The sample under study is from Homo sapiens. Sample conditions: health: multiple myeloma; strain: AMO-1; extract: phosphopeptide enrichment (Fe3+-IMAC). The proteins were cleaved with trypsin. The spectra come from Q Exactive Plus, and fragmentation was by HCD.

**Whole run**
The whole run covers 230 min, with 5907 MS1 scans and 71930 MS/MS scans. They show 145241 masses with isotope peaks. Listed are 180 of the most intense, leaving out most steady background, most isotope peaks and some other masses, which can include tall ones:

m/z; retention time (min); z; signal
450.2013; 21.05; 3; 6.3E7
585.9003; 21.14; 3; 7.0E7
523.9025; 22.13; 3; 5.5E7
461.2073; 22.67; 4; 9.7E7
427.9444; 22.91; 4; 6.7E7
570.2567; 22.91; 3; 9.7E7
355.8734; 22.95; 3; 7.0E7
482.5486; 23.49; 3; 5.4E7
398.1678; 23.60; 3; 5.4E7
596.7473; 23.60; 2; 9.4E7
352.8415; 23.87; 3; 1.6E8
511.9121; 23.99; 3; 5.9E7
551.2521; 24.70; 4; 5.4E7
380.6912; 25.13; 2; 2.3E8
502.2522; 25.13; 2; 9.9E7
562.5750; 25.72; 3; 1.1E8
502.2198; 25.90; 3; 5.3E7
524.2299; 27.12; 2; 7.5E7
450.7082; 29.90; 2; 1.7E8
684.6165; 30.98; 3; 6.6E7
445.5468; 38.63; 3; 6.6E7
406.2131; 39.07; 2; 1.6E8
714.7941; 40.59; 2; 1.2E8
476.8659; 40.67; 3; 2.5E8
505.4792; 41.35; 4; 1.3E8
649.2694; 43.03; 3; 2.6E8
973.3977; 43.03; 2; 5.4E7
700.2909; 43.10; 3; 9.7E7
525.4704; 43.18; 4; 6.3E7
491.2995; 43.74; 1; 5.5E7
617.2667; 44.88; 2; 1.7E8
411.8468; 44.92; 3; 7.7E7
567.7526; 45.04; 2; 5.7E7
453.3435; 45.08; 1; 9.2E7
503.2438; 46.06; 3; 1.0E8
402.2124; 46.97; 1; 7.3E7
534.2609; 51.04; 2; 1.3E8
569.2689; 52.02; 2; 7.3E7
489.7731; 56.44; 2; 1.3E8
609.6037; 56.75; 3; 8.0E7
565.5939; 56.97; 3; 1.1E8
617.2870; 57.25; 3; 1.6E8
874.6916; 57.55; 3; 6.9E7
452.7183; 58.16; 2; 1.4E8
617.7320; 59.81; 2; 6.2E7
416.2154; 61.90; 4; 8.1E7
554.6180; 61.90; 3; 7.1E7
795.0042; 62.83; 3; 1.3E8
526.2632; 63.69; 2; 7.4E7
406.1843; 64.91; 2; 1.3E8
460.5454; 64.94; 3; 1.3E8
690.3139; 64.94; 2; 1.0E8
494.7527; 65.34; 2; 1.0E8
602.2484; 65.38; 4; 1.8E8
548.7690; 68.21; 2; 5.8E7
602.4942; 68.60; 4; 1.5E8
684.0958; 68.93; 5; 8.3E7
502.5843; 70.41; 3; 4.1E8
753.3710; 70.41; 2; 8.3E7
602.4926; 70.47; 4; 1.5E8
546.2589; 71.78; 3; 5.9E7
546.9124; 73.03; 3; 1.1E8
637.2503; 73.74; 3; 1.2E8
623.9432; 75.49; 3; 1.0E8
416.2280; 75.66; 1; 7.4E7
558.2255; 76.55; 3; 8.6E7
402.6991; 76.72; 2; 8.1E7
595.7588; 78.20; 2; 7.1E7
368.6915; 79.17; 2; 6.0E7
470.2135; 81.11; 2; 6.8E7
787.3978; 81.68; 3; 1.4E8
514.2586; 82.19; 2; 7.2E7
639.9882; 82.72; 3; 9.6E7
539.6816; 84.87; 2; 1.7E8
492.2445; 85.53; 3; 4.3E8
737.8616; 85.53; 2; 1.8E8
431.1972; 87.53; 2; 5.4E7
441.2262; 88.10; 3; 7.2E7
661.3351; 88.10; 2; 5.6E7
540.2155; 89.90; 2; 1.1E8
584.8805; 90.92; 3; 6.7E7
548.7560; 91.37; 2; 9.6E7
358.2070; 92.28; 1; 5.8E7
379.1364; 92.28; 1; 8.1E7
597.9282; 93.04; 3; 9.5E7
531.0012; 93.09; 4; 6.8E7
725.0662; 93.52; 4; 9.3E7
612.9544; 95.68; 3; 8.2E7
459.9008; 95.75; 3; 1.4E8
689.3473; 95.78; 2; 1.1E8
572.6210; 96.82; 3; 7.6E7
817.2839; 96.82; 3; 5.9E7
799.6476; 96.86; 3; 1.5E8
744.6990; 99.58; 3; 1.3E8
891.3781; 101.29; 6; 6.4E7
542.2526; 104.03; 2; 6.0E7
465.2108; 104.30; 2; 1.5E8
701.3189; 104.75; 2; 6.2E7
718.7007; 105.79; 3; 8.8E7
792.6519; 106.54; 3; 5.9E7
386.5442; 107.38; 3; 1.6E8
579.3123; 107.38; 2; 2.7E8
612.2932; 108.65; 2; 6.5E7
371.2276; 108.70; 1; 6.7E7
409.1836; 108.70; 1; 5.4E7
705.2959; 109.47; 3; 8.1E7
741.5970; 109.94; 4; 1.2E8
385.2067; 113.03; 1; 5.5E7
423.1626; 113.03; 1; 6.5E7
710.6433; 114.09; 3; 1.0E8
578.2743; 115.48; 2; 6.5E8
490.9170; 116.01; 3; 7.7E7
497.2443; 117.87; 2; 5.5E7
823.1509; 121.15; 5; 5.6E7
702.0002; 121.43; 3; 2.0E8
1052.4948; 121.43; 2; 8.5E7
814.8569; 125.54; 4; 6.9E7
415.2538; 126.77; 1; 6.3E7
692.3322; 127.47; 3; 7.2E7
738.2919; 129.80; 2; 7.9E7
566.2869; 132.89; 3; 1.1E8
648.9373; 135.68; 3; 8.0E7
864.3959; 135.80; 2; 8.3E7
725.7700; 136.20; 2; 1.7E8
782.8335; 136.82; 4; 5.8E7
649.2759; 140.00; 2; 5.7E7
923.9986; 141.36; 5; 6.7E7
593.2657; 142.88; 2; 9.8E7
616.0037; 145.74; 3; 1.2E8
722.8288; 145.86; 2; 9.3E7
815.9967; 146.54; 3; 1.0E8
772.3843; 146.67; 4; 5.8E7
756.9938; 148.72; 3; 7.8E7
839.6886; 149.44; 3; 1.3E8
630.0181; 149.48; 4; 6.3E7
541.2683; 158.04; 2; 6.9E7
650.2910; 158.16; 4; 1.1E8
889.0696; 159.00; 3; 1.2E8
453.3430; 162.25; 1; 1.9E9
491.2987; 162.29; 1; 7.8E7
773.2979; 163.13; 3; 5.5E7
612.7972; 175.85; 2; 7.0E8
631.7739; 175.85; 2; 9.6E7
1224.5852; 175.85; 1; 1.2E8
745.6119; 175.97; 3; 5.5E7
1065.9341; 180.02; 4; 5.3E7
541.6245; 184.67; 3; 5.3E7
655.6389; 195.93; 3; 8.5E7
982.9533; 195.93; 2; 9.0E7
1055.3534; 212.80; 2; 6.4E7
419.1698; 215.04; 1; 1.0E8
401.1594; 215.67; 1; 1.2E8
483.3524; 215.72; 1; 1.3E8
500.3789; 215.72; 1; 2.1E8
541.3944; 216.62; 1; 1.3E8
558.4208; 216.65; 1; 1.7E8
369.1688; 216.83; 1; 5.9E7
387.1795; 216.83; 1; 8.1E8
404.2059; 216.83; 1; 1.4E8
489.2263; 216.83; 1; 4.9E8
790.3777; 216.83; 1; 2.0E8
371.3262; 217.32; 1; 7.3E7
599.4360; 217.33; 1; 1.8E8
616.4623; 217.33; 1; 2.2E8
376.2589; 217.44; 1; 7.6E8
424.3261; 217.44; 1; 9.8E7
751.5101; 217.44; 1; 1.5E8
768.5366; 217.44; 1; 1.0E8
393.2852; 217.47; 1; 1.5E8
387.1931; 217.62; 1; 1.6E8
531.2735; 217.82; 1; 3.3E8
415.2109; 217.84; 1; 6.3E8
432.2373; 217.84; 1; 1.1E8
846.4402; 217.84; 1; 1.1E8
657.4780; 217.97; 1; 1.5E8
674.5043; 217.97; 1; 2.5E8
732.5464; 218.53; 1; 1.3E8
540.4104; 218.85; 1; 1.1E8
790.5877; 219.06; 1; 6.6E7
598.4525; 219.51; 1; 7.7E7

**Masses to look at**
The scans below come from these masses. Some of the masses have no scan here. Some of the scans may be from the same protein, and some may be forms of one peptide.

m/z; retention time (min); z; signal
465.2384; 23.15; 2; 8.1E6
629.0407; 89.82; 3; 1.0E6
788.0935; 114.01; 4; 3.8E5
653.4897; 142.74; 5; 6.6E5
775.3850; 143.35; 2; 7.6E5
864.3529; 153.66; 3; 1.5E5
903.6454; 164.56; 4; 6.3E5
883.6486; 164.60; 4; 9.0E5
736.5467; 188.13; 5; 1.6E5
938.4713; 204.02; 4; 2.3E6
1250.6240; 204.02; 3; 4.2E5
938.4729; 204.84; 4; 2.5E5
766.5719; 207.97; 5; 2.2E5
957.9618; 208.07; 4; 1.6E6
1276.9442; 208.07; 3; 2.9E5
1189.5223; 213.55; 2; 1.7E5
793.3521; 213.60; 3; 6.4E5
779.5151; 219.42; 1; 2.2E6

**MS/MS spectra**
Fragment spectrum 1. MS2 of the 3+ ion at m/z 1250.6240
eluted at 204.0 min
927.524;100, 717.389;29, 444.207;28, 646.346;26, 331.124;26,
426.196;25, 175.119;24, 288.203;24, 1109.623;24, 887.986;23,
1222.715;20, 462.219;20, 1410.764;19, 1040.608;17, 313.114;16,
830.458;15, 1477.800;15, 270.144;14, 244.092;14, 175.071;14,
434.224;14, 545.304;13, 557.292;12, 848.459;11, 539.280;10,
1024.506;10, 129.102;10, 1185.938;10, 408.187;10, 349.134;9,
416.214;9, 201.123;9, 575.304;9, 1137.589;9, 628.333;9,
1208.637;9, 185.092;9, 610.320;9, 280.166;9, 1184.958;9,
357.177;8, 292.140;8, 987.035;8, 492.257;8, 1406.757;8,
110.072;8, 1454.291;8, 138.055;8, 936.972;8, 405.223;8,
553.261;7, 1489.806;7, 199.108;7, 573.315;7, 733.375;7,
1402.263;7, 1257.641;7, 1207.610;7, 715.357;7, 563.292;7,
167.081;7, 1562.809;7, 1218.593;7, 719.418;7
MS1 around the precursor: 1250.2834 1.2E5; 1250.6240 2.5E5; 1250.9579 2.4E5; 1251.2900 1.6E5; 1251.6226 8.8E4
Best hit: SSSSLLASPGHISVKEPTPSIAS[Phospho]DIS[Phospho]LPIATQELR selected as M+1 (about even); else SSSSLLASPGHISVKEPTPS[Phospho]IASDIS[Phospho]LPIATQELR selected as M+1 (less likely); else SSSSLLASPGHISVKEPT[Phospho]PSIASDIS[Phospho]LPIATQELR selected as M+1 (less likely); else SSSSLLASPGHIS[Phospho]VKEPTPSIASDIS[Phospho]LPIATQELR selected as M+1 (less likely)
The doubt is over which residue is modified.
Protein: Extended synaptotagmin-2 (ESYT2, A0FGR8)
Marked peaks for the first candidate:
927.524;100 = y8, 717.389;29 = y6, 444.207;28 = b5-H2O, 646.346;26 = b7, 331.124;26 = b4-H2O,
426.196;25 = ?, 175.119;24 = y1, 288.203;24 = y2, 1109.623;24 = y10-H3PO4, 887.986;23 = ?,
1222.715;20 = y11-H3PO4, 462.219;20 = b5, 1410.764;19 = ?, 1040.608;17 = y9, 313.114;16 = ?,
830.458;15 = ?, 1477.800;15 = ?, 270.144;14 = ?, 244.092;14 = b3-H2O, 175.071;14 = b2,
434.224;14 = a5, 545.304;13 = y4, 557.292;12 = b6-H2O, 848.459;11 = ?, 539.280;10 = ?,
1024.506;10 = b11, 129.102;10 = ?, 1185.938;10 = ?, 408.187;10 = ?, 349.134;9 = b4,
416.214;9 = ?, 201.123;9 = int SL, 575.304;9 = b6, 1137.589;9 = b12, 628.333;9 = b7-H2O,
1208.637;9 = ?, 185.092;9 = int SP, 610.320;9 = ?, 280.166;9 = ?, 1184.958;9 = ?,
357.177;8 = ?, 292.140;8 = int PGH, 987.035;8 = ?, 492.257;8 = int PGHIS, 1406.757;8 = ?,
110.072;8 = immonium H, 1454.291;8 = ?, 138.055;8 = ?, 936.972;8 = y17-H3PO4++, 405.223;8 = int PGHI,
553.261;7 = ?, 1489.806;7 = ?, 199.108;7 = int PT, 573.315;7 = ?, 733.375;7 = b8,
1402.263;7 = ?, 1257.641;7 = y23-H3PO4++, 1207.610;7 = y10, 715.357;7 = b8-H2O, 563.292;7 = ?,
167.081;7 = int SP-H2O, 1562.809;7 = b16-H2O, 1218.593;7 = ?, 719.418;7 = ?

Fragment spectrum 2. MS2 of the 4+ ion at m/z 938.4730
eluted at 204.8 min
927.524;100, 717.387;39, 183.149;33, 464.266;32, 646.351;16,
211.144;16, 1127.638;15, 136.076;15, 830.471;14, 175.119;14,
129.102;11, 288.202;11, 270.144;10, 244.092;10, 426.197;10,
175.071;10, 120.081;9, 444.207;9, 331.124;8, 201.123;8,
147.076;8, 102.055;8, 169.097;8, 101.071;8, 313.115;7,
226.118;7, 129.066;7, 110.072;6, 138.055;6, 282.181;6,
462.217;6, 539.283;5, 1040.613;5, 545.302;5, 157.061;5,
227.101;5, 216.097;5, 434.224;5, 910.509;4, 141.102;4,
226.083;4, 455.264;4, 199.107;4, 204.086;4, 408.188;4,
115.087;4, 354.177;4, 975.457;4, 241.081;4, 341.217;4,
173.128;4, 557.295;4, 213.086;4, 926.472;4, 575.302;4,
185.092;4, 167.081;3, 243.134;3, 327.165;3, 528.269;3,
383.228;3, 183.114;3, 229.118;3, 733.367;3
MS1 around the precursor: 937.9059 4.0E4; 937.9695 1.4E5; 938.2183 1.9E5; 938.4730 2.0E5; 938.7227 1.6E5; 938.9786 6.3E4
Best hit: SSSSLLAS[Phospho]PGHISVKEPT[Phospho]PSIASDISLPIATQELR selected as M+2 (less likely); else SSSSLLASPGHIS[Phospho]VKEPT[Phospho]PSIASDISLPIATQELR selected as M+2 (less likely); else SSSSLLASPGHISVKEPT[Phospho]PSIAS[Phospho]DISLPIATQELR selected as M+2 (less likely); else SSSSLLASPGHISVKEPT[Phospho]PS[Phospho]IASDISLPIATQELR selected as M+2 (less likely)
The doubt is over which residue is modified.
Protein: Extended synaptotagmin-2 (ESYT2, A0FGR8), if the peptide is right
Marked peaks for the first candidate:
927.524;100 = y8, 717.387;39 = y6, 183.149;33 = int LP-CO, 464.266;32 = y8++, 646.351;16 = ?,
211.144;16 = int LP, 1127.638;15 = y10, 136.076;15 = ?, 830.471;14 = y7, 175.119;14 = y1,
129.102;11 = ?, 288.202;11 = y2, 270.144;10 = ?, 244.092;10 = b3-H2O, 426.197;10 = ?,
175.071;10 = b2, 120.081;9 = ?, 444.207;9 = b5-H2O, 331.124;8 = b4-H2O, 201.123;8 = int SL,
147.076;8 = a2, 102.055;8 = immonium E, 169.097;8 = ?, 101.071;8 = immonium Q, 313.115;7 = ?,
226.118;7 = ?, 129.066;7 = ?, 110.072;6 = immonium H, 138.055;6 = ?, 282.181;6 = int PIA,
462.217;6 = b5, 539.283;5 = ?, 1040.613;5 = y9, 545.302;5 = y4, 157.061;5 = b2-H2O,
227.101;5 = int EP, 216.097;5 = ?, 434.224;5 = a5, 910.509;4 = ?, 141.102;4 = ?,
226.083;4 = ?, 455.264;4 = y8-H2O++, 199.107;4 = int EP-CO, 204.086;4 = ?, 408.188;4 = ?,
115.087;4 = ?, 354.177;4 = ?, 975.457;4 = ?, 241.081;4 = ?, 341.217;4 = ?,
173.128;4 = int SL-CO, 557.295;4 = b6-H2O, 213.086;4 = ?, 926.472;4 = ?, 575.302;4 = b6,
185.092;4 = int PS, 167.081;3 = int PS-H2O, 243.134;3 = int EL, 327.165;3 = ?, 528.269;3 = ?,
383.228;3 = int PIAT, 183.114;3 = int SL-H2O, 229.118;3 = int DI, 733.367;3 = ?

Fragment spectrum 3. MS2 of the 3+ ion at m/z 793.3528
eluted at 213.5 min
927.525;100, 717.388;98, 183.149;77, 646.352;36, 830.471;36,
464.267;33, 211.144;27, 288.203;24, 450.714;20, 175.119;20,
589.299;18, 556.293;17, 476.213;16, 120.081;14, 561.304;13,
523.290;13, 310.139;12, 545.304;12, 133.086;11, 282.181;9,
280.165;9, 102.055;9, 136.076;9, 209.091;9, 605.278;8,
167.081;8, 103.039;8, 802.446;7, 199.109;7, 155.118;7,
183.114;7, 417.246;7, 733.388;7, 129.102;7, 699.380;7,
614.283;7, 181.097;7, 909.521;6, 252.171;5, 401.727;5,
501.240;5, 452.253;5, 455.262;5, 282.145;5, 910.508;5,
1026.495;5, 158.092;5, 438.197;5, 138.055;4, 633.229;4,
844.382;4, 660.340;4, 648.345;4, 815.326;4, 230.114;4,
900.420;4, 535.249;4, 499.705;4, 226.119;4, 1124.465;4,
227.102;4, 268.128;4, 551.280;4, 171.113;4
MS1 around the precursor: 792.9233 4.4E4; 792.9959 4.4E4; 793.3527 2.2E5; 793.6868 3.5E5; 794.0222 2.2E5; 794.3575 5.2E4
Best hit: EPT[Phospho]PSIAS[Phospho]DIS[Phospho]LPIATQELR (about even); else EPT[Phospho]PS[Phospho]IASDIS[Phospho]LPIATQELR (less likely); else EPT[Phospho]PS[Phospho]IAS[Phospho]DISLPIATQELR (less likely); else EPTPS[Phospho]IAS[Phospho]DIS[Phospho]LPIATQELR (less likely)
The doubt is over which residue is modified.
Protein: Extended synaptotagmin-2 (ESYT2, A0FGR8)
Marked peaks for the first candidate:
927.525;100 = y8, 717.388;98 = y6, 183.149;77 = int LP-CO, 646.352;36 = y5, 830.471;36 = y7,
464.267;33 = y8++, 211.144;27 = int LP, 288.203;24 = y2, 450.714;20 = ?, 175.119;20 = y1,
589.299;18 = ?, 556.293;17 = ?, 476.213;16 = ?, 120.081;14 = ?, 561.304;13 = ?,
523.290;13 = ?, 310.139;12 = b3-H3PO4, 545.304;12 = y4, 133.086;11 = ?, 282.181;9 = int PIA,
280.165;9 = ?, 102.055;9 = a1, 136.076;9 = ?, 209.091;9 = b2-H2O, 605.278;8 = ?,
167.081;8 = ?, 103.039;8 = ?, 802.446;7 = ?, 199.109;7 = a2, 155.118;7 = ?,
183.114;7 = ?, 417.246;7 = y3, 733.388;7 = ?, 129.102;7 = ?, 699.380;7 = y6-H2O,
614.283;7 = ?, 181.097;7 = ?, 909.521;6 = y8-H2O, 252.171;5 = ?, 401.727;5 = ?,
501.240;5 = ?, 452.253;5 = ?, 455.262;5 = y8-H2O++, 282.145;5 = ?, 910.508;5 = y8-NH3,
1026.495;5 = ?, 158.092;5 = y1-NH3, 438.197;5 = ?, 138.055;4 = ?, 633.229;4 = ?,
844.382;4 = ?, 660.340;4 = ?, 648.345;4 = ?, 815.326;4 = ?, 230.114;4 = int TQ,
900.420;4 = ?, 535.249;4 = ?, 499.705;4 = ?, 226.119;4 = ?, 1124.465;4 = ?,
227.102;4 = b2, 268.128;4 = ?, 551.280;4 = ?, 171.113;4 = ?

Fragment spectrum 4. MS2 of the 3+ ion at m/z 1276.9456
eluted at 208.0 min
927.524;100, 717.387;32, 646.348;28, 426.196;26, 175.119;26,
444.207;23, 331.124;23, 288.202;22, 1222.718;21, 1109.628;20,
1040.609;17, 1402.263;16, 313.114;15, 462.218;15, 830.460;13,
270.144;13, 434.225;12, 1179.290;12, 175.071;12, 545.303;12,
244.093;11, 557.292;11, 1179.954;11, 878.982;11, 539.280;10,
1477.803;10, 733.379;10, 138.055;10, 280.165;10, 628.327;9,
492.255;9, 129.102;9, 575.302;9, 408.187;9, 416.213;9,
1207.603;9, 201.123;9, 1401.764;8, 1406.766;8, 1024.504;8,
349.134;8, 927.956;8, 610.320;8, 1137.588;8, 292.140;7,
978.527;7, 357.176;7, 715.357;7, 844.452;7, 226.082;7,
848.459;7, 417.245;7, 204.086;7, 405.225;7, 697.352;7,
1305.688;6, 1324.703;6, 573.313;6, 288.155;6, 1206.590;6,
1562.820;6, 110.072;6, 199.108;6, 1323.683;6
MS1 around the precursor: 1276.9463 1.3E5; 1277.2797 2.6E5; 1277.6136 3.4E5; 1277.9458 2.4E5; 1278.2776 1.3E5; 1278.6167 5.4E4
Best hit: SSSSLLASPGHISVKEPT[Phospho]PS[Phospho]IASDIS[Phospho]LPIATQELR (less likely); else SSSSLLASPGHISVKEPT[Phospho]PSIAS[Phospho]DIS[Phospho]LPIATQELR (less likely); else SSSSLLASPGHISVKEPTPS[Phospho]IAS[Phospho]DIS[Phospho]LPIATQELR (less likely); else SSSSLLASPGHIS[Phospho]VKEPT[Phospho]PSIASDIS[Phospho]LPIATQELR (less likely)
The doubt is over which residue is modified.
Protein: Extended synaptotagmin-2 (ESYT2, A0FGR8), if the peptide is right
Marked peaks for the first candidate:
927.524;100 = y8, 717.387;32 = y6, 646.348;28 = ?, 426.196;26 = ?, 175.119;26 = y1,
444.207;23 = b5-H2O, 331.124;23 = b4-H2O, 288.202;22 = y2, 1222.718;21 = y11-H3PO4, 1109.628;20 = y10-H3PO4,
1040.609;17 = y9, 1402.263;16 = ?, 313.114;15 = ?, 462.218;15 = b5, 830.460;13 = ?,
270.144;13 = int SSL-H2O, 434.225;12 = a5, 1179.290;12 = ?, 175.071;12 = b2, 545.303;12 = y4,
244.093;11 = b3-H2O, 557.292;11 = b6-H2O, 1179.954;11 = ?, 878.982;11 = ?, 539.280;10 = ?,
1477.803;10 = ?, 733.379;10 = ?, 138.055;10 = ?, 280.165;10 = ?, 628.327;9 = b7-H2O,
492.255;9 = int PGHIS, 129.102;9 = ?, 575.302;9 = b6, 408.187;9 = ?, 416.213;9 = ?,
1207.603;9 = y10, 201.123;9 = int SL, 1401.764;8 = ?, 1406.766;8 = ?, 1024.504;8 = b11,
349.134;8 = b4, 927.956;8 = ?, 610.320;8 = ?, 1137.588;8 = b12, 292.140;7 = int PGH,
978.527;7 = ?, 357.176;7 = ?, 715.357;7 = b8-H2O, 844.452;7 = ?, 226.082;7 = ?,
848.459;7 = ?, 417.245;7 = y3, 204.086;7 = ?, 405.225;7 = int PGHI, 697.352;7 = ?,
1305.688;6 = b14-H2O, 1324.703;6 = ?, 573.313;6 = ?, 288.155;6 = int SSL, 1206.590;6 = ?,
1562.820;6 = b16-H2O, 110.072;6 = immonium H, 199.108;6 = ?, 1323.683;6 = b14

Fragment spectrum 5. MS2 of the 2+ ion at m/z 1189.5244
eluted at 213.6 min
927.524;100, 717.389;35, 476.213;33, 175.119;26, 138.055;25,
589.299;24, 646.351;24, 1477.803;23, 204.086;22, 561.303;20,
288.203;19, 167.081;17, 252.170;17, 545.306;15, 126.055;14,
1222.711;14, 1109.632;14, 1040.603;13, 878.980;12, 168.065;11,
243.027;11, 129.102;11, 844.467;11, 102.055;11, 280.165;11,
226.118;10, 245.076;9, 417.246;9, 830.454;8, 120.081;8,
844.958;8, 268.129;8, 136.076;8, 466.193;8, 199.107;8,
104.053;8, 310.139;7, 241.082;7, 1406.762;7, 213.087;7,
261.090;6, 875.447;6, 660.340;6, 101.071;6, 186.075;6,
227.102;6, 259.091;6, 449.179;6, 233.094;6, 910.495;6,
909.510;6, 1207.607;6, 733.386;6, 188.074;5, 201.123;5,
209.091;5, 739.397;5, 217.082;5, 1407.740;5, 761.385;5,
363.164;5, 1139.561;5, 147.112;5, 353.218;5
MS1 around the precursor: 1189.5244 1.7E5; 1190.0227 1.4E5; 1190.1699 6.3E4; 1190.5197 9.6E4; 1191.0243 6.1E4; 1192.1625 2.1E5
Best hit: EPT[Phospho]PSIAS[Phospho]DIS[Phospho]LPIATQELR (about even); else EPT[Phospho]PS[Phospho]IASDIS[Phospho]LPIATQELR (less likely); else EPTPS[Phospho]IAS[Phospho]DIS[Phospho]LPIATQELR (less likely)
The doubt is over which residue is modified.
Protein: Extended synaptotagmin-2 (ESYT2, A0FGR8)
Marked peaks for the first candidate:
927.524;100 = y8, 717.389;35 = y6, 476.213;33 = ?, 175.119;26 = y1, 138.055;25 = ?,
589.299;24 = ?, 646.351;24 = y5, 1477.803;23 = ?, 204.086;22 = ?, 561.303;20 = ?,
288.203;19 = y2, 167.081;17 = ?, 252.170;17 = ?, 545.306;15 = y4, 126.055;14 = ?,
1222.711;14 = y11-H3PO4, 1109.632;14 = y10-H3PO4, 1040.603;13 = y9, 878.980;12 = ?, 168.065;11 = ?,
243.027;11 = ?, 129.102;11 = ?, 844.467;11 = ?, 102.055;11 = a1, 280.165;11 = ?,
226.118;10 = ?, 245.076;9 = ?, 417.246;9 = y3, 830.454;8 = ?, 120.081;8 = ?,
844.958;8 = ?, 268.129;8 = ?, 136.076;8 = ?, 466.193;8 = ?, 199.107;8 = a2,
104.053;8 = ?, 310.139;7 = b3-H3PO4, 241.082;7 = ?, 1406.762;7 = ?, 213.087;7 = ?,
261.090;6 = ?, 875.447;6 = ?, 660.340;6 = ?, 101.071;6 = immonium Q, 186.075;6 = ?,
227.102;6 = b2, 259.091;6 = ?, 449.179;6 = ?, 233.094;6 = ?, 910.495;6 = y8-NH3,
909.510;6 = y8-H2O, 1207.607;6 = y10, 733.386;6 = ?, 188.074;5 = ?, 201.123;5 = int SI,
209.091;5 = b2-H2O, 739.397;5 = ?, 217.082;5 = ?, 1407.740;5 = ?, 761.385;5 = ?,
363.164;5 = ?, 1139.561;5 = ?, 147.112;5 = ?, 353.218;5 = ?

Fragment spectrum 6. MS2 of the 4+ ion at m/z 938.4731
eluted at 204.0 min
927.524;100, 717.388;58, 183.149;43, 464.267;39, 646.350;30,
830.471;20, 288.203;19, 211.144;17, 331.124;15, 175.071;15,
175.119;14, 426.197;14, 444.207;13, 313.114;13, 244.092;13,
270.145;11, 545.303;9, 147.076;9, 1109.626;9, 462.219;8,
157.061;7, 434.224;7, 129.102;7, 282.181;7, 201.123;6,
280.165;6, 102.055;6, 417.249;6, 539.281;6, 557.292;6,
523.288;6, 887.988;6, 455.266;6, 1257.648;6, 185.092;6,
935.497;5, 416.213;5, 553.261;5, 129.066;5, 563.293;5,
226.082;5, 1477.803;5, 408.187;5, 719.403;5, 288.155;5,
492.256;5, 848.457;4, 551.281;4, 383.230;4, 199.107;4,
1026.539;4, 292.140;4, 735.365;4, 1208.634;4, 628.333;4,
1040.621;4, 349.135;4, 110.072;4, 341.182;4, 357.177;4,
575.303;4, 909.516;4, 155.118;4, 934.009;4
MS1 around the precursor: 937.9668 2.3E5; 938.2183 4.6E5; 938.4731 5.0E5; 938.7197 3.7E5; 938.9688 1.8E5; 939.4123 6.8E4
Best hit: SSSSLLAS[Phospho]PGHISVKEPTPSIASDIS[Phospho]LPIATQELR selected as M+2 (less likely); else SSSSLLASPGHISVKEPT[Phospho]PSIASDIS[Phospho]LPIATQELR selected as M+2 (less likely); else SSSSLLASPGHIS[Phospho]VKEPTPSIASDIS[Phospho]LPIATQELR selected as M+2 (less likely); else SSSSLLAS[Phospho]PGHISVKEPT[Phospho]PSIASDISLPIATQELR selected as M+2 (less likely)
The doubt is over which residue is modified.
Protein: Extended synaptotagmin-2 (ESYT2, A0FGR8), if the peptide is right
Marked peaks for the first candidate:
927.524;100 = y8, 717.388;58 = y6, 183.149;43 = int LP-CO, 464.267;39 = y8++, 646.350;30 = ?,
830.471;20 = y7, 288.203;19 = y2, 211.144;17 = int LP, 331.124;15 = b4-H2O, 175.071;15 = b2,
175.119;14 = y1, 426.197;14 = ?, 444.207;13 = b5-H2O, 313.114;13 = ?, 244.092;13 = b3-H2O,
270.145;11 = int SSL-H2O, 545.303;9 = y4, 147.076;9 = a2, 1109.626;9 = y10-H3PO4, 462.219;8 = b5,
157.061;7 = b2-H2O, 434.224;7 = a5, 129.102;7 = ?, 282.181;7 = int PIA, 201.123;6 = int SL,
280.165;6 = ?, 102.055;6 = immonium E, 417.249;6 = y3, 539.281;6 = ?, 557.292;6 = b6-H2O,
523.288;6 = ?, 887.988;6 = ?, 455.266;6 = ?, 1257.648;6 = y23-H2O++, 185.092;6 = int PS,
935.497;5 = ?, 416.213;5 = ?, 553.261;5 = ?, 129.066;5 = ?, 563.293;5 = ?,
226.082;5 = ?, 1477.803;5 = ?, 408.187;5 = ?, 719.403;5 = ?, 288.155;5 = int SSL,
492.256;5 = int PGHIS, 848.457;4 = ?, 551.281;4 = ?, 383.230;4 = int PIAT, 199.107;4 = int PT,
1026.539;4 = ?, 292.140;4 = int PGH, 735.365;4 = ?, 1208.634;4 = ?, 628.333;4 = b7-H2O,
1040.621;4 = ?, 349.135;4 = b4, 110.072;4 = immonium H, 341.182;4 = ?, 357.177;4 = ?,
575.303;4 = b6, 909.516;4 = y8-H2O, 155.118;4 = ?, 934.009;4 = ?

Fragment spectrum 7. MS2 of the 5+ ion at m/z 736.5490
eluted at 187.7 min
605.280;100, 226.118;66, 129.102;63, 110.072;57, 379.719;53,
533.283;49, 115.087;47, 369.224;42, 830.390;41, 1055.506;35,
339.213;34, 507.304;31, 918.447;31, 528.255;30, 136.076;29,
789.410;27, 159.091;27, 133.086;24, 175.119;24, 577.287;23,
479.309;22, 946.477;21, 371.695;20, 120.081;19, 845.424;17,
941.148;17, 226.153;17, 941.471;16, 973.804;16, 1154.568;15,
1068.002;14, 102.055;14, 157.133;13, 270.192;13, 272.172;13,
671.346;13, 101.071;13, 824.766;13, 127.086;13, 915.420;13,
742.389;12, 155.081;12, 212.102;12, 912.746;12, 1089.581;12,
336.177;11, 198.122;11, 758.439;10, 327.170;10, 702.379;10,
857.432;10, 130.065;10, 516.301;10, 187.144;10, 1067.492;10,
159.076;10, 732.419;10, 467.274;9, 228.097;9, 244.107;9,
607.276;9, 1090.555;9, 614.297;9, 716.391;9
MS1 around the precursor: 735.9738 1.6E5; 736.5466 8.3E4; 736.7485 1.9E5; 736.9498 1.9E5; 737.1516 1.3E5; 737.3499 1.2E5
Best hit: RLS[Phospho]PAPQLGPSSDAHTSYYSESLVHESWFPPR (highly likely)
Protein: SUN domain-containing protein 2 (SUN2, Q9UH99)
Marked peaks:
605.280;100 = b5, 226.118;66 = int PQ, 129.102;63 = ?, 110.072;57 = immonium H, 379.719;53 = ?,
533.283;49 = ?, 115.087;47 = ?, 369.224;42 = y3, 830.390;41 = b7, 1055.506;35 = y8,
339.213;34 = b3-H3PO4, 507.304;31 = b5-H3PO4, 918.447;31 = y7, 528.255;30 = y8++, 136.076;29 = immonium Y,
789.410;27 = y6, 159.091;27 = immonium W, 133.086;24 = ?, 175.119;24 = y1, 577.287;23 = a5,
479.309;22 = ?, 946.477;21 = ?, 371.695;20 = ?, 120.081;19 = immonium F, 845.424;17 = ?,
941.148;17 = ?, 226.153;17 = ?, 941.471;16 = ?, 973.804;16 = ?, 1154.568;15 = y9,
1068.002;14 = ?, 102.055;14 = immonium E, 157.133;13 = ?, 270.192;13 = b2, 272.172;13 = y2,
671.346;13 = ?, 101.071;13 = immonium Q, 824.766;13 = ?, 127.086;13 = b2-NH3++, 915.420;13 = ?,
742.389;12 = ?, 155.081;12 = int GP, 212.102;12 = ?, 912.746;12 = y24+++, 1089.581;12 = ?,
336.177;11 = ?, 198.122;11 = int PQ-CO, 758.439;10 = ?, 327.170;10 = ?, 702.379;10 = y5,
857.432;10 = ?, 130.065;10 = ?, 516.301;10 = ?, 187.144;10 = ?, 1067.492;10 = ?,
159.076;10 = ?, 732.419;10 = b7-H3PO4, 467.274;9 = ?, 228.097;9 = ?, 244.107;9 = ?,
607.276;9 = ?, 1090.555;9 = ?, 614.297;9 = ?, 716.391;9 = ?

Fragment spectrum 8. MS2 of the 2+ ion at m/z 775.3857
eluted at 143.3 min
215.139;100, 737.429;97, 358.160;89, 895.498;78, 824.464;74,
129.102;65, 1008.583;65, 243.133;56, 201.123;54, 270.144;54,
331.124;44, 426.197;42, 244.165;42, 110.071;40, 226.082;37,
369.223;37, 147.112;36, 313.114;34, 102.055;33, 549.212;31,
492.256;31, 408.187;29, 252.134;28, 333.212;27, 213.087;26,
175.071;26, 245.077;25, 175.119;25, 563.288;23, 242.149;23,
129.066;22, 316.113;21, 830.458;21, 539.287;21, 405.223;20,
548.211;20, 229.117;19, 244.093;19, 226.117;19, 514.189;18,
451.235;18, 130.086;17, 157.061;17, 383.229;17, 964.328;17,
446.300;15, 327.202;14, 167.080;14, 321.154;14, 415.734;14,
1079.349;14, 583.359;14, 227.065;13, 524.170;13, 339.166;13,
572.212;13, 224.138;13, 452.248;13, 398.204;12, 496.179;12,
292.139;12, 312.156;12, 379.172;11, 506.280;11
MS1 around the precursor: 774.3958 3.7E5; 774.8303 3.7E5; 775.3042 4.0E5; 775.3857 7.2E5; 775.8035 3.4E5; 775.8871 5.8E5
Best hit: SSS[Phospho]SLLASPGHISVK (more likely than not); else SSSS[Phospho]LLASPGHISVK (less likely); else SS[Phospho]SSLLASPGHISVK (less likely)
The doubt is over which residue is modified.
Protein: Extended synaptotagmin-2 (ESYT2, A0FGR8)
Marked peaks for the first candidate:
215.139;100 = ?, 737.429;97 = y7, 358.160;89 = ?, 895.498;78 = y9, 824.464;74 = y8,
129.102;65 = y1-H2O, 1008.583;65 = y10, 243.133;56 = ?, 201.123;54 = ?, 270.144;54 = ?,
331.124;44 = b4-H3PO4, 426.197;42 = ?, 244.165;42 = ?, 110.071;40 = immonium H, 226.082;37 = ?,
369.223;37 = y7++, 147.112;36 = y1, 313.114;34 = ?, 102.055;33 = ?, 549.212;31 = ?,
492.256;31 = int PGHIS, 408.187;29 = ?, 252.134;28 = ?, 333.212;27 = y3, 213.087;26 = ?,
175.071;26 = b2, 245.077;25 = ?, 175.119;25 = ?, 563.288;23 = ?, 242.149;23 = ?,
129.066;22 = ?, 316.113;21 = ?, 830.458;21 = ?, 539.287;21 = ?, 405.223;20 = int PGHI,
548.211;20 = ?, 229.117;19 = ?, 244.093;19 = b3-H3PO4, 226.117;19 = ?, 514.189;18 = ?,
451.235;18 = ?, 130.086;17 = y1-NH3, 157.061;17 = b2-H2O, 383.229;17 = ?, 964.328;17 = ?,
446.300;15 = y4, 327.202;14 = ?, 167.080;14 = ?, 321.154;14 = ?, 415.734;14 = ?,
1079.349;14 = ?, 583.359;14 = y5, 227.065;13 = ?, 524.170;13 = b5-H2O, 339.166;13 = ?,
572.212;13 = ?, 224.138;13 = ?, 452.248;13 = ?, 398.204;12 = ?, 496.179;12 = ?,
292.139;12 = int PGH, 312.156;12 = ?, 379.172;11 = int SPGH, 506.280;11 = ?

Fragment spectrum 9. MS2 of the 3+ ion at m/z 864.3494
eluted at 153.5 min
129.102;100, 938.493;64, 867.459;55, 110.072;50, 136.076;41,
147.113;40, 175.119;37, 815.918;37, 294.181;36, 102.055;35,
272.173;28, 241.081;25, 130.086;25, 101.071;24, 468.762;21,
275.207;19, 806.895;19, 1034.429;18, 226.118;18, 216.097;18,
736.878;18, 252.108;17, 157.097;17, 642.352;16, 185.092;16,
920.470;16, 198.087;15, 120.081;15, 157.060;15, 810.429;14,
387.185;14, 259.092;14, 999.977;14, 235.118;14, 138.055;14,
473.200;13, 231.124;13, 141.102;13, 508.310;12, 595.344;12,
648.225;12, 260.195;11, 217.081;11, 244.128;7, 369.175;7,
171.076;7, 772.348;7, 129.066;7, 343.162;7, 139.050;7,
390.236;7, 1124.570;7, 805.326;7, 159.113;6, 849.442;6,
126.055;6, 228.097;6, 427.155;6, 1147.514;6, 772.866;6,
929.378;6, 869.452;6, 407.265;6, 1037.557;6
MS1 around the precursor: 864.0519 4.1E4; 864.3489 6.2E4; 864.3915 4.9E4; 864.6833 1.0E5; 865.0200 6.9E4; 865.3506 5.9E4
Best hit: YS[Phospho]QGDDDGSSSSGGSSVAGSQSTLFK (less likely); else YSQGDDDGSSSSGGS[Phospho]SVAGSQSTLFK (less likely); else YSQGDDDGSSSSGGSS[Phospho]VAGSQSTLFK (less likely); else YSQGDDDGSSSS[Phospho]GGSSVAGSQSTLFK (less likely)
The doubt is over which residue is modified.
Protein: SUN domain-containing protein 2 (SUN2, Q9UH99), if the peptide is right
Marked peaks for the first candidate:
129.102;100 = y1-H2O, 938.493;64 = y9, 867.459;55 = y8, 110.072;50 = ?, 136.076;41 = immonium Y,
147.113;40 = y1, 175.119;37 = ?, 815.918;37 = ?, 294.181;36 = y2, 102.055;35 = ?,
272.173;28 = ?, 241.081;25 = ?, 130.086;25 = y1-NH3, 101.071;24 = immonium Q, 468.762;21 = ?,
275.207;19 = ?, 806.895;19 = ?, 1034.429;18 = ?, 226.118;18 = ?, 216.097;18 = int AGS,
736.878;18 = ?, 252.108;17 = ?, 157.097;17 = ?, 642.352;16 = ?, 185.092;16 = ?,
920.470;16 = ?, 198.087;15 = int AGS-H2O, 120.081;15 = immonium F, 157.060;15 = ?, 810.429;14 = y7,
387.185;14 = ?, 259.092;14 = ?, 999.977;14 = ?, 235.118;14 = ?, 138.055;14 = ?,
473.200;13 = ?, 231.124;13 = ?, 141.102;13 = ?, 508.310;12 = y4, 595.344;12 = y5,
648.225;12 = b6-H3PO4, 260.195;11 = ?, 217.081;11 = ?, 244.128;7 = ?, 369.175;7 = ?,
171.076;7 = ?, 772.348;7 = ?, 129.066;7 = ?, 343.162;7 = ?, 139.050;7 = ?,
390.236;7 = y3-NH3, 1124.570;7 = ?, 805.326;7 = ?, 159.113;6 = ?, 849.442;6 = y8-H2O,
126.055;6 = ?, 228.097;6 = ?, 427.155;6 = ?, 1147.514;6 = ?, 772.866;6 = ?,
929.378;6 = ?, 869.452;6 = ?, 407.265;6 = y3, 1037.557;6 = y10

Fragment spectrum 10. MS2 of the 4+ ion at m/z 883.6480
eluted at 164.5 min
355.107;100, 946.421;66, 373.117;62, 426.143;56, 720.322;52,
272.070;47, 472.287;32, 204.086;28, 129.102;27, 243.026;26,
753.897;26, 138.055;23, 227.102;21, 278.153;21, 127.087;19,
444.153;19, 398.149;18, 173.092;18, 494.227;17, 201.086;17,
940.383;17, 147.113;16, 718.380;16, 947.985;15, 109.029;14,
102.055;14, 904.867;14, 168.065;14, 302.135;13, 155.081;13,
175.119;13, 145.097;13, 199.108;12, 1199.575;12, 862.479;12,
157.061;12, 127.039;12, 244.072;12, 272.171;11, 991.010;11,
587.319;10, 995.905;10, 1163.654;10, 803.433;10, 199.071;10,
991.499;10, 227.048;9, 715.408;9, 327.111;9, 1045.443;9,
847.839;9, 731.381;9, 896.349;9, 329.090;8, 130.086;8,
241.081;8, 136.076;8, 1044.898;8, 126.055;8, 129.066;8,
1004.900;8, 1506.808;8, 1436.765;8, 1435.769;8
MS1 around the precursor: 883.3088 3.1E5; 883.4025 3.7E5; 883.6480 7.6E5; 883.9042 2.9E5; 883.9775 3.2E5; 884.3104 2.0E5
Best hit: LTRYS[Phospho]QGDDDGSSSSGGSSVAGSQSTLFKDSPLR selected as M+2 (about even); else LT[Phospho]RYSQGDDDGSSSSGGSSVAGSQSTLFKDSPLR selected as M+2 (less likely); else LTRYSQGDDDGS[Phospho]SSSGGSSVAGSQSTLFKDSPLR selected as M+2 (less likely); else LTRY[Phospho]SQGDDDGSSSSGGSSVAGSQSTLFKDSPLR selected as M+2 (less likely)
The doubt is over which residue is modified.
Protein: SUN domain-containing protein 2 (SUN2, Q9UH99), if the peptide is right
Marked peaks for the first candidate:
355.107;100 = ?, 946.421;66 = ?, 373.117;62 = ?, 426.143;56 = ?, 720.322;52 = ?,
272.070;47 = ?, 472.287;32 = y4, 204.086;28 = ?, 129.102;27 = ?, 243.026;26 = ?,
753.897;26 = y14++, 138.055;23 = ?, 227.102;21 = ?, 278.153;21 = ?, 127.087;19 = ?,
444.153;19 = ?, 398.149;18 = ?, 173.092;18 = ?, 494.227;17 = ?, 201.086;17 = ?,
940.383;17 = ?, 147.113;16 = ?, 718.380;16 = y13++, 947.985;15 = ?, 109.029;14 = ?,
102.055;14 = ?, 904.867;14 = ?, 168.065;14 = ?, 302.135;13 = ?, 155.081;13 = ?,
175.119;13 = y1, 145.097;13 = ?, 199.108;12 = ?, 1199.575;12 = ?, 862.479;12 = y7,
157.061;12 = ?, 127.039;12 = ?, 244.072;12 = ?, 272.171;11 = ?, 991.010;11 = y20++,
587.319;10 = y5, 995.905;10 = ?, 1163.654;10 = y10, 803.433;10 = y15++, 199.071;10 = ?,
991.499;10 = ?, 227.048;9 = ?, 715.408;9 = y6, 327.111;9 = ?, 1045.443;9 = ?,
847.839;9 = ?, 731.381;9 = b6-H3PO4, 896.349;9 = ?, 329.090;8 = ?, 130.086;8 = ?,
241.081;8 = ?, 136.076;8 = immonium Y, 1044.898;8 = ?, 126.055;8 = ?, 129.066;8 = ?,
1004.900;8 = ?, 1506.808;8 = y14, 1436.765;8 = y13 iso1, 1435.769;8 = y13

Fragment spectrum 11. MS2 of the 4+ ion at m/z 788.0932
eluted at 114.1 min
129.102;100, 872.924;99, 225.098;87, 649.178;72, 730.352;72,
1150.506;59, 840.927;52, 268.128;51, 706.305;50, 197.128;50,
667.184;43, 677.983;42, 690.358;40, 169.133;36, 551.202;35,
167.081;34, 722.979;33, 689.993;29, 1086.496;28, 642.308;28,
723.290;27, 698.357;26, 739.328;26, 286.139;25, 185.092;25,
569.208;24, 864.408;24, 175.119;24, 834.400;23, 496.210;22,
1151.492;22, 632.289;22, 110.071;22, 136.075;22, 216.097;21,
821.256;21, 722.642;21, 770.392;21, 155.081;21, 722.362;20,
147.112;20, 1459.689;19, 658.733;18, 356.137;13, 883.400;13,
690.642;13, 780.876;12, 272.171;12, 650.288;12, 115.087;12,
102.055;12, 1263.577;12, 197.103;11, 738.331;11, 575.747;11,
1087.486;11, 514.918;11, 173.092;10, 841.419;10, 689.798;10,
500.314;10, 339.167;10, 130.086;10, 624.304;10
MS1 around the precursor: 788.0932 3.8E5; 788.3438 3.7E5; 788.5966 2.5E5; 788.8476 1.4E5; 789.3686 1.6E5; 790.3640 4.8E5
Best hit: SHMSGS[Phospho]PGPGGSNTAPSTPVIGGSDKPGM[Oxidation]EEK (about even); else SHMS[Phospho]GSPGPGGSNTAPSTPVIGGSDKPGM[Oxidation]EEK (about even)
The doubt is over which residue is modified.
Protein: Extended synaptotagmin-2 (ESYT2, A0FGR8)
Marked peaks for the first candidate:
129.102;100 = y1-H2O, 872.924;99 = y17++, 225.098;87 = b2, 649.178;72 = b6-H2O, 730.352;72 = y14++,
1150.506;59 = y11, 840.927;52 = ?, 268.128;51 = int PST-H2O, 706.305;50 = y6, 197.128;50 = int PV,
667.184;43 = b6, 677.983;42 = ?, 690.358;40 = ?, 169.133;36 = int PV-CO, 551.202;35 = b12-H2O++,
167.081;34 = int PS-H2O, 722.979;33 = ?, 689.993;29 = ?, 1086.496;28 = y11-CH4SO, 642.308;28 = y6-CH4SO,
723.290;27 = b8-H3PO4, 698.357;26 = y14-CH4SO++, 739.328;26 = ?, 286.139;25 = int PST, 185.092;25 = int PS,
569.208;24 = b6-H3PO4, 864.408;24 = y17-NH3++, 175.119;24 = ?, 834.400;23 = y7, 496.210;22 = ?,
1151.492;22 = ?, 632.289;22 = y12++, 110.071;22 = immonium H, 136.075;22 = ?, 216.097;21 = int NT,
821.256;21 = b8, 722.642;21 = ?, 770.392;21 = ?, 155.081;21 = int PG, 722.362;20 = ?,
147.112;20 = y1, 1459.689;19 = y14, 658.733;18 = b14-H2O++, 356.137;13 = b3, 883.400;13 = ?,
690.642;13 = ?, 780.876;12 = y15++, 272.171;12 = ?, 650.288;12 = ?, 115.087;12 = ?,
102.055;12 = immonium E, 1263.577;12 = y12, 197.103;11 = a2, 738.331;11 = ?, 575.747;11 = y11++,
1087.486;11 = ?, 514.918;11 = ?, 173.092;10 = int TA, 841.419;10 = ?, 689.798;10 = ?,
500.314;10 = ?, 339.167;10 = ?, 130.086;10 = y1-NH3, 624.304;10 = ?

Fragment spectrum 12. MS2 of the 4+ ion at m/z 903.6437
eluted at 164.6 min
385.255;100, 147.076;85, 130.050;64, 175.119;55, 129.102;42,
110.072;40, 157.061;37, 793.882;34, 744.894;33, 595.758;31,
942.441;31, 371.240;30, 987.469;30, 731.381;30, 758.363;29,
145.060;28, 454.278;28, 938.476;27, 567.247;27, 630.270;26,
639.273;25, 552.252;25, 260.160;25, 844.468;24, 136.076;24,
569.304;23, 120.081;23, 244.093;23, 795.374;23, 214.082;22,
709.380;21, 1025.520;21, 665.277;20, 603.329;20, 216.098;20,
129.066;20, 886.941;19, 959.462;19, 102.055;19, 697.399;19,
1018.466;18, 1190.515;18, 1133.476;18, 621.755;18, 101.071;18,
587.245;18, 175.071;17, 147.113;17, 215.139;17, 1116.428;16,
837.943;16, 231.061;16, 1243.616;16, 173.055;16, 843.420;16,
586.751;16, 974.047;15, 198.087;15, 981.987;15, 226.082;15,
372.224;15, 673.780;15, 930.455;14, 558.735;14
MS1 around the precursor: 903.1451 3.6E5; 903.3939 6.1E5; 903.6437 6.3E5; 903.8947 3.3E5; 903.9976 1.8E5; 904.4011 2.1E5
Best hit: LTRYS[Phospho]QGDDDGSSSSGGSSVAGSQSTLFKDS[Phospho]PLR selected as M+2 (highly likely)
Protein: SUN domain-containing protein 2 (SUN2, Q9UH99)
Marked peaks:
385.255;100 = y3, 147.076;85 = int SS-CO, 130.050;64 = ?, 175.119;55 = y1, 129.102;42 = ?,
110.072;40 = ?, 157.061;37 = int SS-H2O, 793.882;34 = y14++, 744.894;33 = y14-H3PO4++, 595.758;31 = b11-H3PO4++,
942.441;31 = y7, 371.240;30 = b3, 987.469;30 = y19++, 731.381;30 = b6-H3PO4, 758.363;29 = y13++,
145.060;28 = int GS, 454.278;28 = y4-H3PO4, 938.476;27 = y19-H3PO4++, 567.247;27 = b10-H3PO4++, 630.270;26 = ?,
639.273;25 = b12-H3PO4++, 552.252;25 = y4, 260.160;25 = ?, 844.468;24 = y7-H3PO4, 136.076;24 = immonium Y,
569.304;23 = y5-H3PO4, 120.081;23 = immonium F, 244.093;23 = ?, 795.374;23 = y6, 214.082;22 = ?,
709.380;21 = y13-H3PO4++, 1025.520;21 = y21-H3PO4++, 665.277;20 = ?, 603.329;20 = b5-H3PO4, 216.098;20 = int SQ,
129.066;20 = int AG, 886.941;19 = y16++, 959.462;19 = ?, 102.055;19 = ?, 697.399;19 = y6-H3PO4,
1018.466;18 = b9-H3PO4, 1190.515;18 = b11-H3PO4, 1133.476;18 = b10-H3PO4, 621.755;18 = ?, 101.071;18 = immonium Q,
587.245;18 = ?, 175.071;17 = int SS, 147.113;17 = ?, 215.139;17 = b2, 1116.428;16 = b9,
837.943;16 = y16-H3PO4++, 231.061;16 = int DD, 1243.616;16 = y10, 173.055;16 = int GD, 843.420;16 = y15++,
586.751;16 = ?, 974.047;15 = ?, 198.087;15 = int SQ-H2O, 981.987;15 = y20-H3PO4++, 226.082;15 = ?,
372.224;15 = ?, 673.780;15 = ?, 930.455;14 = y17++, 558.735;14 = ?

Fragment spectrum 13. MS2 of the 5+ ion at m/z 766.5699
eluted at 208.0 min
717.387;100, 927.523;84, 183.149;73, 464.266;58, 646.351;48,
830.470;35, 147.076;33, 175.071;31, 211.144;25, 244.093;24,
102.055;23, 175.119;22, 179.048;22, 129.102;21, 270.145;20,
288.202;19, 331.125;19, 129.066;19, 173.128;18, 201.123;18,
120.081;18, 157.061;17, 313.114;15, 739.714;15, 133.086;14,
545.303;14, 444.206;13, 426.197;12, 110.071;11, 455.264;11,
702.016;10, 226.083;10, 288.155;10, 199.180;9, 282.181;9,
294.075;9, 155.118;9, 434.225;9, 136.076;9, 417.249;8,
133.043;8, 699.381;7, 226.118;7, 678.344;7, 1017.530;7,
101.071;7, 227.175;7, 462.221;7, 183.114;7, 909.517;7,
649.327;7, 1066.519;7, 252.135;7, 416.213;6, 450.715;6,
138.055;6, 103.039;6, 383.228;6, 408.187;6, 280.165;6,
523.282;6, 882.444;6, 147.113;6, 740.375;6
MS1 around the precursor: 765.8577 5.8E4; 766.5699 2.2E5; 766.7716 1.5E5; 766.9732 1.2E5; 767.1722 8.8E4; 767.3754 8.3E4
Best hit: SSSSLLAS[Phospho]PGHIS[Phospho]VKEPT[Phospho]PSIASDISLPIATQELR (less likely); else SSSSLLAS[Phospho]PGHISVKEPT[Phospho]PS[Phospho]IASDISLPIATQELR (less likely); else SSSSLLAS[Phospho]PGHIS[Phospho]VKEPTPS[Phospho]IASDISLPIATQELR (less likely)
The doubt is over which residue is modified.
Protein: Extended synaptotagmin-2 (ESYT2, A0FGR8), if the peptide is right
Marked peaks for the first candidate:
717.387;100 = y6, 927.523;84 = y8, 183.149;73 = int LP-CO, 464.266;58 = y8++, 646.351;48 = ?,
830.470;35 = y7, 147.076;33 = a2, 175.071;31 = b2, 211.144;25 = int LP, 244.093;24 = b3-H2O,
102.055;23 = immonium E, 175.119;22 = y1, 179.048;22 = ?, 129.102;21 = ?, 270.145;20 = int SSL-H2O,
288.202;19 = y2, 331.125;19 = b4-H2O, 129.066;19 = ?, 173.128;18 = int SL-CO, 201.123;18 = int SL,
120.081;18 = ?, 157.061;17 = b2-H2O, 313.114;15 = ?, 739.714;15 = ?, 133.086;14 = ?,
545.303;14 = y4, 444.206;13 = b5-H2O, 426.197;12 = ?, 110.071;11 = immonium H, 455.264;11 = y8-H2O++,
702.016;10 = ?, 226.083;10 = ?, 288.155;10 = int SSL, 199.180;9 = int LL-CO, 282.181;9 = int PIA,
294.075;9 = ?, 155.118;9 = ?, 434.225;9 = a5, 136.076;9 = ?, 417.249;8 = y3,
133.043;8 = ?, 699.381;7 = y6-H2O, 226.118;7 = ?, 678.344;7 = ?, 1017.530;7 = ?,
101.071;7 = immonium Q, 227.175;7 = int LL, 462.221;7 = b5, 183.114;7 = int SL-H2O, 909.517;7 = y8-H2O,
649.327;7 = ?, 1066.519;7 = ?, 252.135;7 = ?, 416.213;6 = ?, 450.715;6 = ?,
138.055;6 = ?, 103.039;6 = ?, 383.228;6 = int PIAT, 408.187;6 = ?, 280.165;6 = ?,
523.282;6 = ?, 882.444;6 = ?, 147.113;6 = ?, 740.375;6 = ?

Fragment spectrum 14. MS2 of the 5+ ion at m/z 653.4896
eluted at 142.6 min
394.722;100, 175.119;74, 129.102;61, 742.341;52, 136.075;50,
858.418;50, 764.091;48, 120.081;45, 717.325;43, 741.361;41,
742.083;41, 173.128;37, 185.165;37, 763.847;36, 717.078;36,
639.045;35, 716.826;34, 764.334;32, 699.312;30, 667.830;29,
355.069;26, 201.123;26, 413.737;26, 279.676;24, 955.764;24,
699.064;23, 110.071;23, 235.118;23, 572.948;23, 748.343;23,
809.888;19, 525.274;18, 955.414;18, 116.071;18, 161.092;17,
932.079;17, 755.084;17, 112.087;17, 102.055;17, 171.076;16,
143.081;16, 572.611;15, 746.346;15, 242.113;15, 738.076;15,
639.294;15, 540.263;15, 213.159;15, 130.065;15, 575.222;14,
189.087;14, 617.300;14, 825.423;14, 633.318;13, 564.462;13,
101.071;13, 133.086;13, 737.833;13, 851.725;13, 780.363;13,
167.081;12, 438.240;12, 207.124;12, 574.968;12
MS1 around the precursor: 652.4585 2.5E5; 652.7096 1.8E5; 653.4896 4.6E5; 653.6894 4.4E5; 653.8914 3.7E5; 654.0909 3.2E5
Best hit: ISTAS[Phospho]GDGRHYC[Carbamidomethyl]YPHFTC[Carbamidomethyl]AVDTENIRR (about even); else IST[Phospho]ASGDGRHYC[Carbamidomethyl]YPHFTC[Carbamidomethyl]AVDTENIRR (less likely); else ISTASGDGRHY[Phospho]C[Carbamidomethyl]YPHFTC[Carbamidomethyl]AVDTENIRR (less likely); else IS[Phospho]TASGDGRHYC[Carbamidomethyl]YPHFTC[Carbamidomethyl]AVDTENIRR (less likely)
The doubt is over which residue is modified.
Protein: Guanine nucleotide-binding protein G(s) subunit alpha isoforms short (GNAS, P63092)
Marked peaks for the first candidate:
394.722;100 = y6++, 175.119;74 = y1, 129.102;61 = ?, 742.341;52 = ?, 136.075;50 = immonium Y,
858.418;50 = y14++, 764.091;48 = ?, 120.081;45 = immonium F, 717.325;43 = ?, 741.361;41 = y12++,
742.083;41 = ?, 173.128;37 = a2, 185.165;37 = ?, 763.847;36 = ?, 717.078;36 = ?,
639.045;35 = ?, 716.826;34 = ?, 764.334;32 = ?, 699.312;30 = ?, 667.830;29 = y11++,
355.069;26 = ?, 201.123;26 = b2, 413.737;26 = ?, 279.676;24 = y4++, 955.764;24 = ?,
699.064;23 = ?, 110.071;23 = immonium H, 235.118;23 = ?, 572.948;23 = y14+++ iso1, 748.343;23 = ?,
809.888;19 = y13++, 525.274;18 = ?, 955.414;18 = ?, 116.071;18 = ?, 161.092;17 = ?,
932.079;17 = ?, 755.084;17 = ?, 112.087;17 = immonium R-NH3, 102.055;17 = immonium E, 171.076;16 = ?,
143.081;16 = ?, 572.611;15 = y14+++, 746.346;15 = ?, 242.113;15 = ?, 738.076;15 = ?,
639.294;15 = ?, 540.263;15 = y13+++, 213.159;15 = ?, 130.065;15 = ?, 575.222;14 = ?,
189.087;14 = ?, 617.300;14 = y10++, 825.423;14 = ?, 633.318;13 = ?, 564.462;13 = ?,
101.071;13 = ?, 133.086;13 = ?, 737.833;13 = ?, 851.725;13 = ?, 780.363;13 = y18+++,
167.081;12 = ?, 438.240;12 = ?, 207.124;12 = ?, 574.968;12 = ?

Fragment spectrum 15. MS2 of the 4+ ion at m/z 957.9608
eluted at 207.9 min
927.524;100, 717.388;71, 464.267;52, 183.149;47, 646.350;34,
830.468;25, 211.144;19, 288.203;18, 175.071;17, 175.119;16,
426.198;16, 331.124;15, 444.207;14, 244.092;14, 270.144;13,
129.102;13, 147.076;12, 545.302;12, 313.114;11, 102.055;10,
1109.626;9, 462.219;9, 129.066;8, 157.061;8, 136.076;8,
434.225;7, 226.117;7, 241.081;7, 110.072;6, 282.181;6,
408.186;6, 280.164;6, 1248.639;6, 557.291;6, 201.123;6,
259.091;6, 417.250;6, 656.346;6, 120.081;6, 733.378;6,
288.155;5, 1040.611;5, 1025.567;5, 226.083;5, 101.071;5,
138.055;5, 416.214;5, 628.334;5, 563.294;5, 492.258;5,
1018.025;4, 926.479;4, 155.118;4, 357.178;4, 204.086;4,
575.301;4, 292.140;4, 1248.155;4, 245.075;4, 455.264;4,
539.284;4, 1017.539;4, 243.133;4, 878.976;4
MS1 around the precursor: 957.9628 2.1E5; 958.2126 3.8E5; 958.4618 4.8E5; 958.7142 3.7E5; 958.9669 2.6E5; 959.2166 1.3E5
Best hit: SSSSLLASPGHISVKEPT[Phospho]PSIAS[Phospho]DIS[Phospho]LPIATQELR (less likely); else SSSSLLASPGHISVKEPT[Phospho]PS[Phospho]IASDIS[Phospho]LPIATQELR (less likely); else SSSSLLASPGHIS[Phospho]VKEPT[Phospho]PS[Phospho]IASDISLPIATQELR (less likely); else SSSSLLAS[Phospho]PGHISVKEPT[Phospho]PS[Phospho]IASDISLPIATQELR (less likely)
The doubt is over which residue is modified.
Protein: Extended synaptotagmin-2 (ESYT2, A0FGR8), if the peptide is right
Marked peaks for the first candidate:
927.524;100 = y8, 717.388;71 = y6, 464.267;52 = y8++, 183.149;47 = int LP-CO, 646.350;34 = ?,
830.468;25 = y7, 211.144;19 = int LP, 288.203;18 = y2, 175.071;17 = b2, 175.119;16 = y1,
426.198;16 = ?, 331.124;15 = b4-H2O, 444.207;14 = b5-H2O, 244.092;14 = b3-H2O, 270.144;13 = int SSL-H2O,
129.102;13 = ?, 147.076;12 = a2, 545.302;12 = y4, 313.114;11 = ?, 102.055;10 = immonium E,
1109.626;9 = y10-H3PO4, 462.219;9 = b5, 129.066;8 = ?, 157.061;8 = b2-H2O, 136.076;8 = ?,
434.225;7 = a5, 226.117;7 = ?, 241.081;7 = ?, 110.072;6 = immonium H, 282.181;6 = int PIA,
408.186;6 = ?, 280.164;6 = ?, 1248.639;6 = ?, 557.291;6 = b6-H2O, 201.123;6 = int SL,
259.091;6 = ?, 417.250;6 = y3, 656.346;6 = ?, 120.081;6 = ?, 733.378;6 = b8,
288.155;5 = int SSL, 1040.611;5 = y9, 1025.567;5 = ?, 226.083;5 = ?, 101.071;5 = immonium Q,
138.055;5 = ?, 416.214;5 = ?, 628.334;5 = b7-H2O, 563.294;5 = ?, 492.258;5 = int PGHIS,
1018.025;4 = ?, 926.479;4 = ?, 155.118;4 = ?, 357.178;4 = ?, 204.086;4 = ?,
575.301;4 = b6, 292.140;4 = int PGH, 1248.155;4 = ?, 245.075;4 = ?, 455.264;4 = y8-H2O++,
539.284;4 = ?, 1017.539;4 = ?, 243.133;4 = int EL, 878.976;4 = ?

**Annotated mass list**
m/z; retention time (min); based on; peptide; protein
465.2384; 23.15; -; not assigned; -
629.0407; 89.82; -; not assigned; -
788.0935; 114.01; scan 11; SHMSGS[Phospho]PGPGGSNTAPSTPVIGGSDKPGM[Oxidation]EEK (site uncertain); ESYT2
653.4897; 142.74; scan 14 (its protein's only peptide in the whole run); ISTAS[Phospho]GDGRHYC[Carbamidomethyl]YPHFTC[Carbamidomethyl]AVDTENIRR (site uncertain); GNAS (rests on one peptide)
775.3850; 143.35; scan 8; SSS[Phospho]SLLASPGHISVK (site uncertain); ESYT2
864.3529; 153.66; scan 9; YS[Phospho]QGDDDGSSSSGGSSVAGSQSTLFK (only a guess); SUN2, if the peptide is right
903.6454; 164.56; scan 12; LTRYS[Phospho]QGDDDGSSSSGGSSVAGSQSTLFKDS[Phospho]PLR selected as M+2; SUN2
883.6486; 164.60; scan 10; LTRYS[Phospho]QGDDDGSSSSGGSSVAGSQSTLFKDSPLR selected as M+2 (only a guess); SUN2, if the peptide is right
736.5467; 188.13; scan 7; RLS[Phospho]PAPQLGPSSDAHTSYYSESLVHESWFPPR; SUN2
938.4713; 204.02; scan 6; SSSSLLAS[Phospho]PGHISVKEPTPSIASDIS[Phospho]LPIATQELR selected as M+2 (only a guess); ESYT2, if the peptide is right
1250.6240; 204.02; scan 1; SSSSLLASPGHISVKEPTPSIAS[Phospho]DIS[Phospho]LPIATQELR selected as M+1 (site uncertain); ESYT2
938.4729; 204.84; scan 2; SSSSLLAS[Phospho]PGHISVKEPT[Phospho]PSIASDISLPIATQELR selected as M+2 (only a guess); ESYT2, if the peptide is right
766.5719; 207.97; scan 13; SSSSLLAS[Phospho]PGHIS[Phospho]VKEPT[Phospho]PSIASDISLPIATQELR (only a guess); ESYT2, if the peptide is right
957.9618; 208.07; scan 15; SSSSLLASPGHISVKEPT[Phospho]PSIAS[Phospho]DIS[Phospho]LPIATQELR (only a guess); ESYT2, if the peptide is right
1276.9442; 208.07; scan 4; SSSSLLASPGHISVKEPT[Phospho]PS[Phospho]IASDIS[Phospho]LPIATQELR (only a guess); ESYT2, if the peptide is right
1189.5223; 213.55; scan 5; EPT[Phospho]PSIAS[Phospho]DIS[Phospho]LPIATQELR (site uncertain); ESYT2
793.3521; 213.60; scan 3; EPT[Phospho]PSIAS[Phospho]DIS[Phospho]LPIATQELR (site uncertain); ESYT2
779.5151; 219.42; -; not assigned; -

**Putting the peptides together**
- Scans 1, 3, 5, 8 and 11: 4 peptides of Extended synaptotagmin-2 (ESYT2, A0FGR8). These scans cover residues 688-719 and 736-770 of its 921 residues. Scans 2, 4, 6, 13 and 15 may belong here too.
- Scans 7 and 12: 2 peptides of SUN domain-containing protein 2 (SUN2, Q9UH99). These scans cover residues 8-41 and 52-83 of its 717 residues. Scans 9 and 10 may belong here too.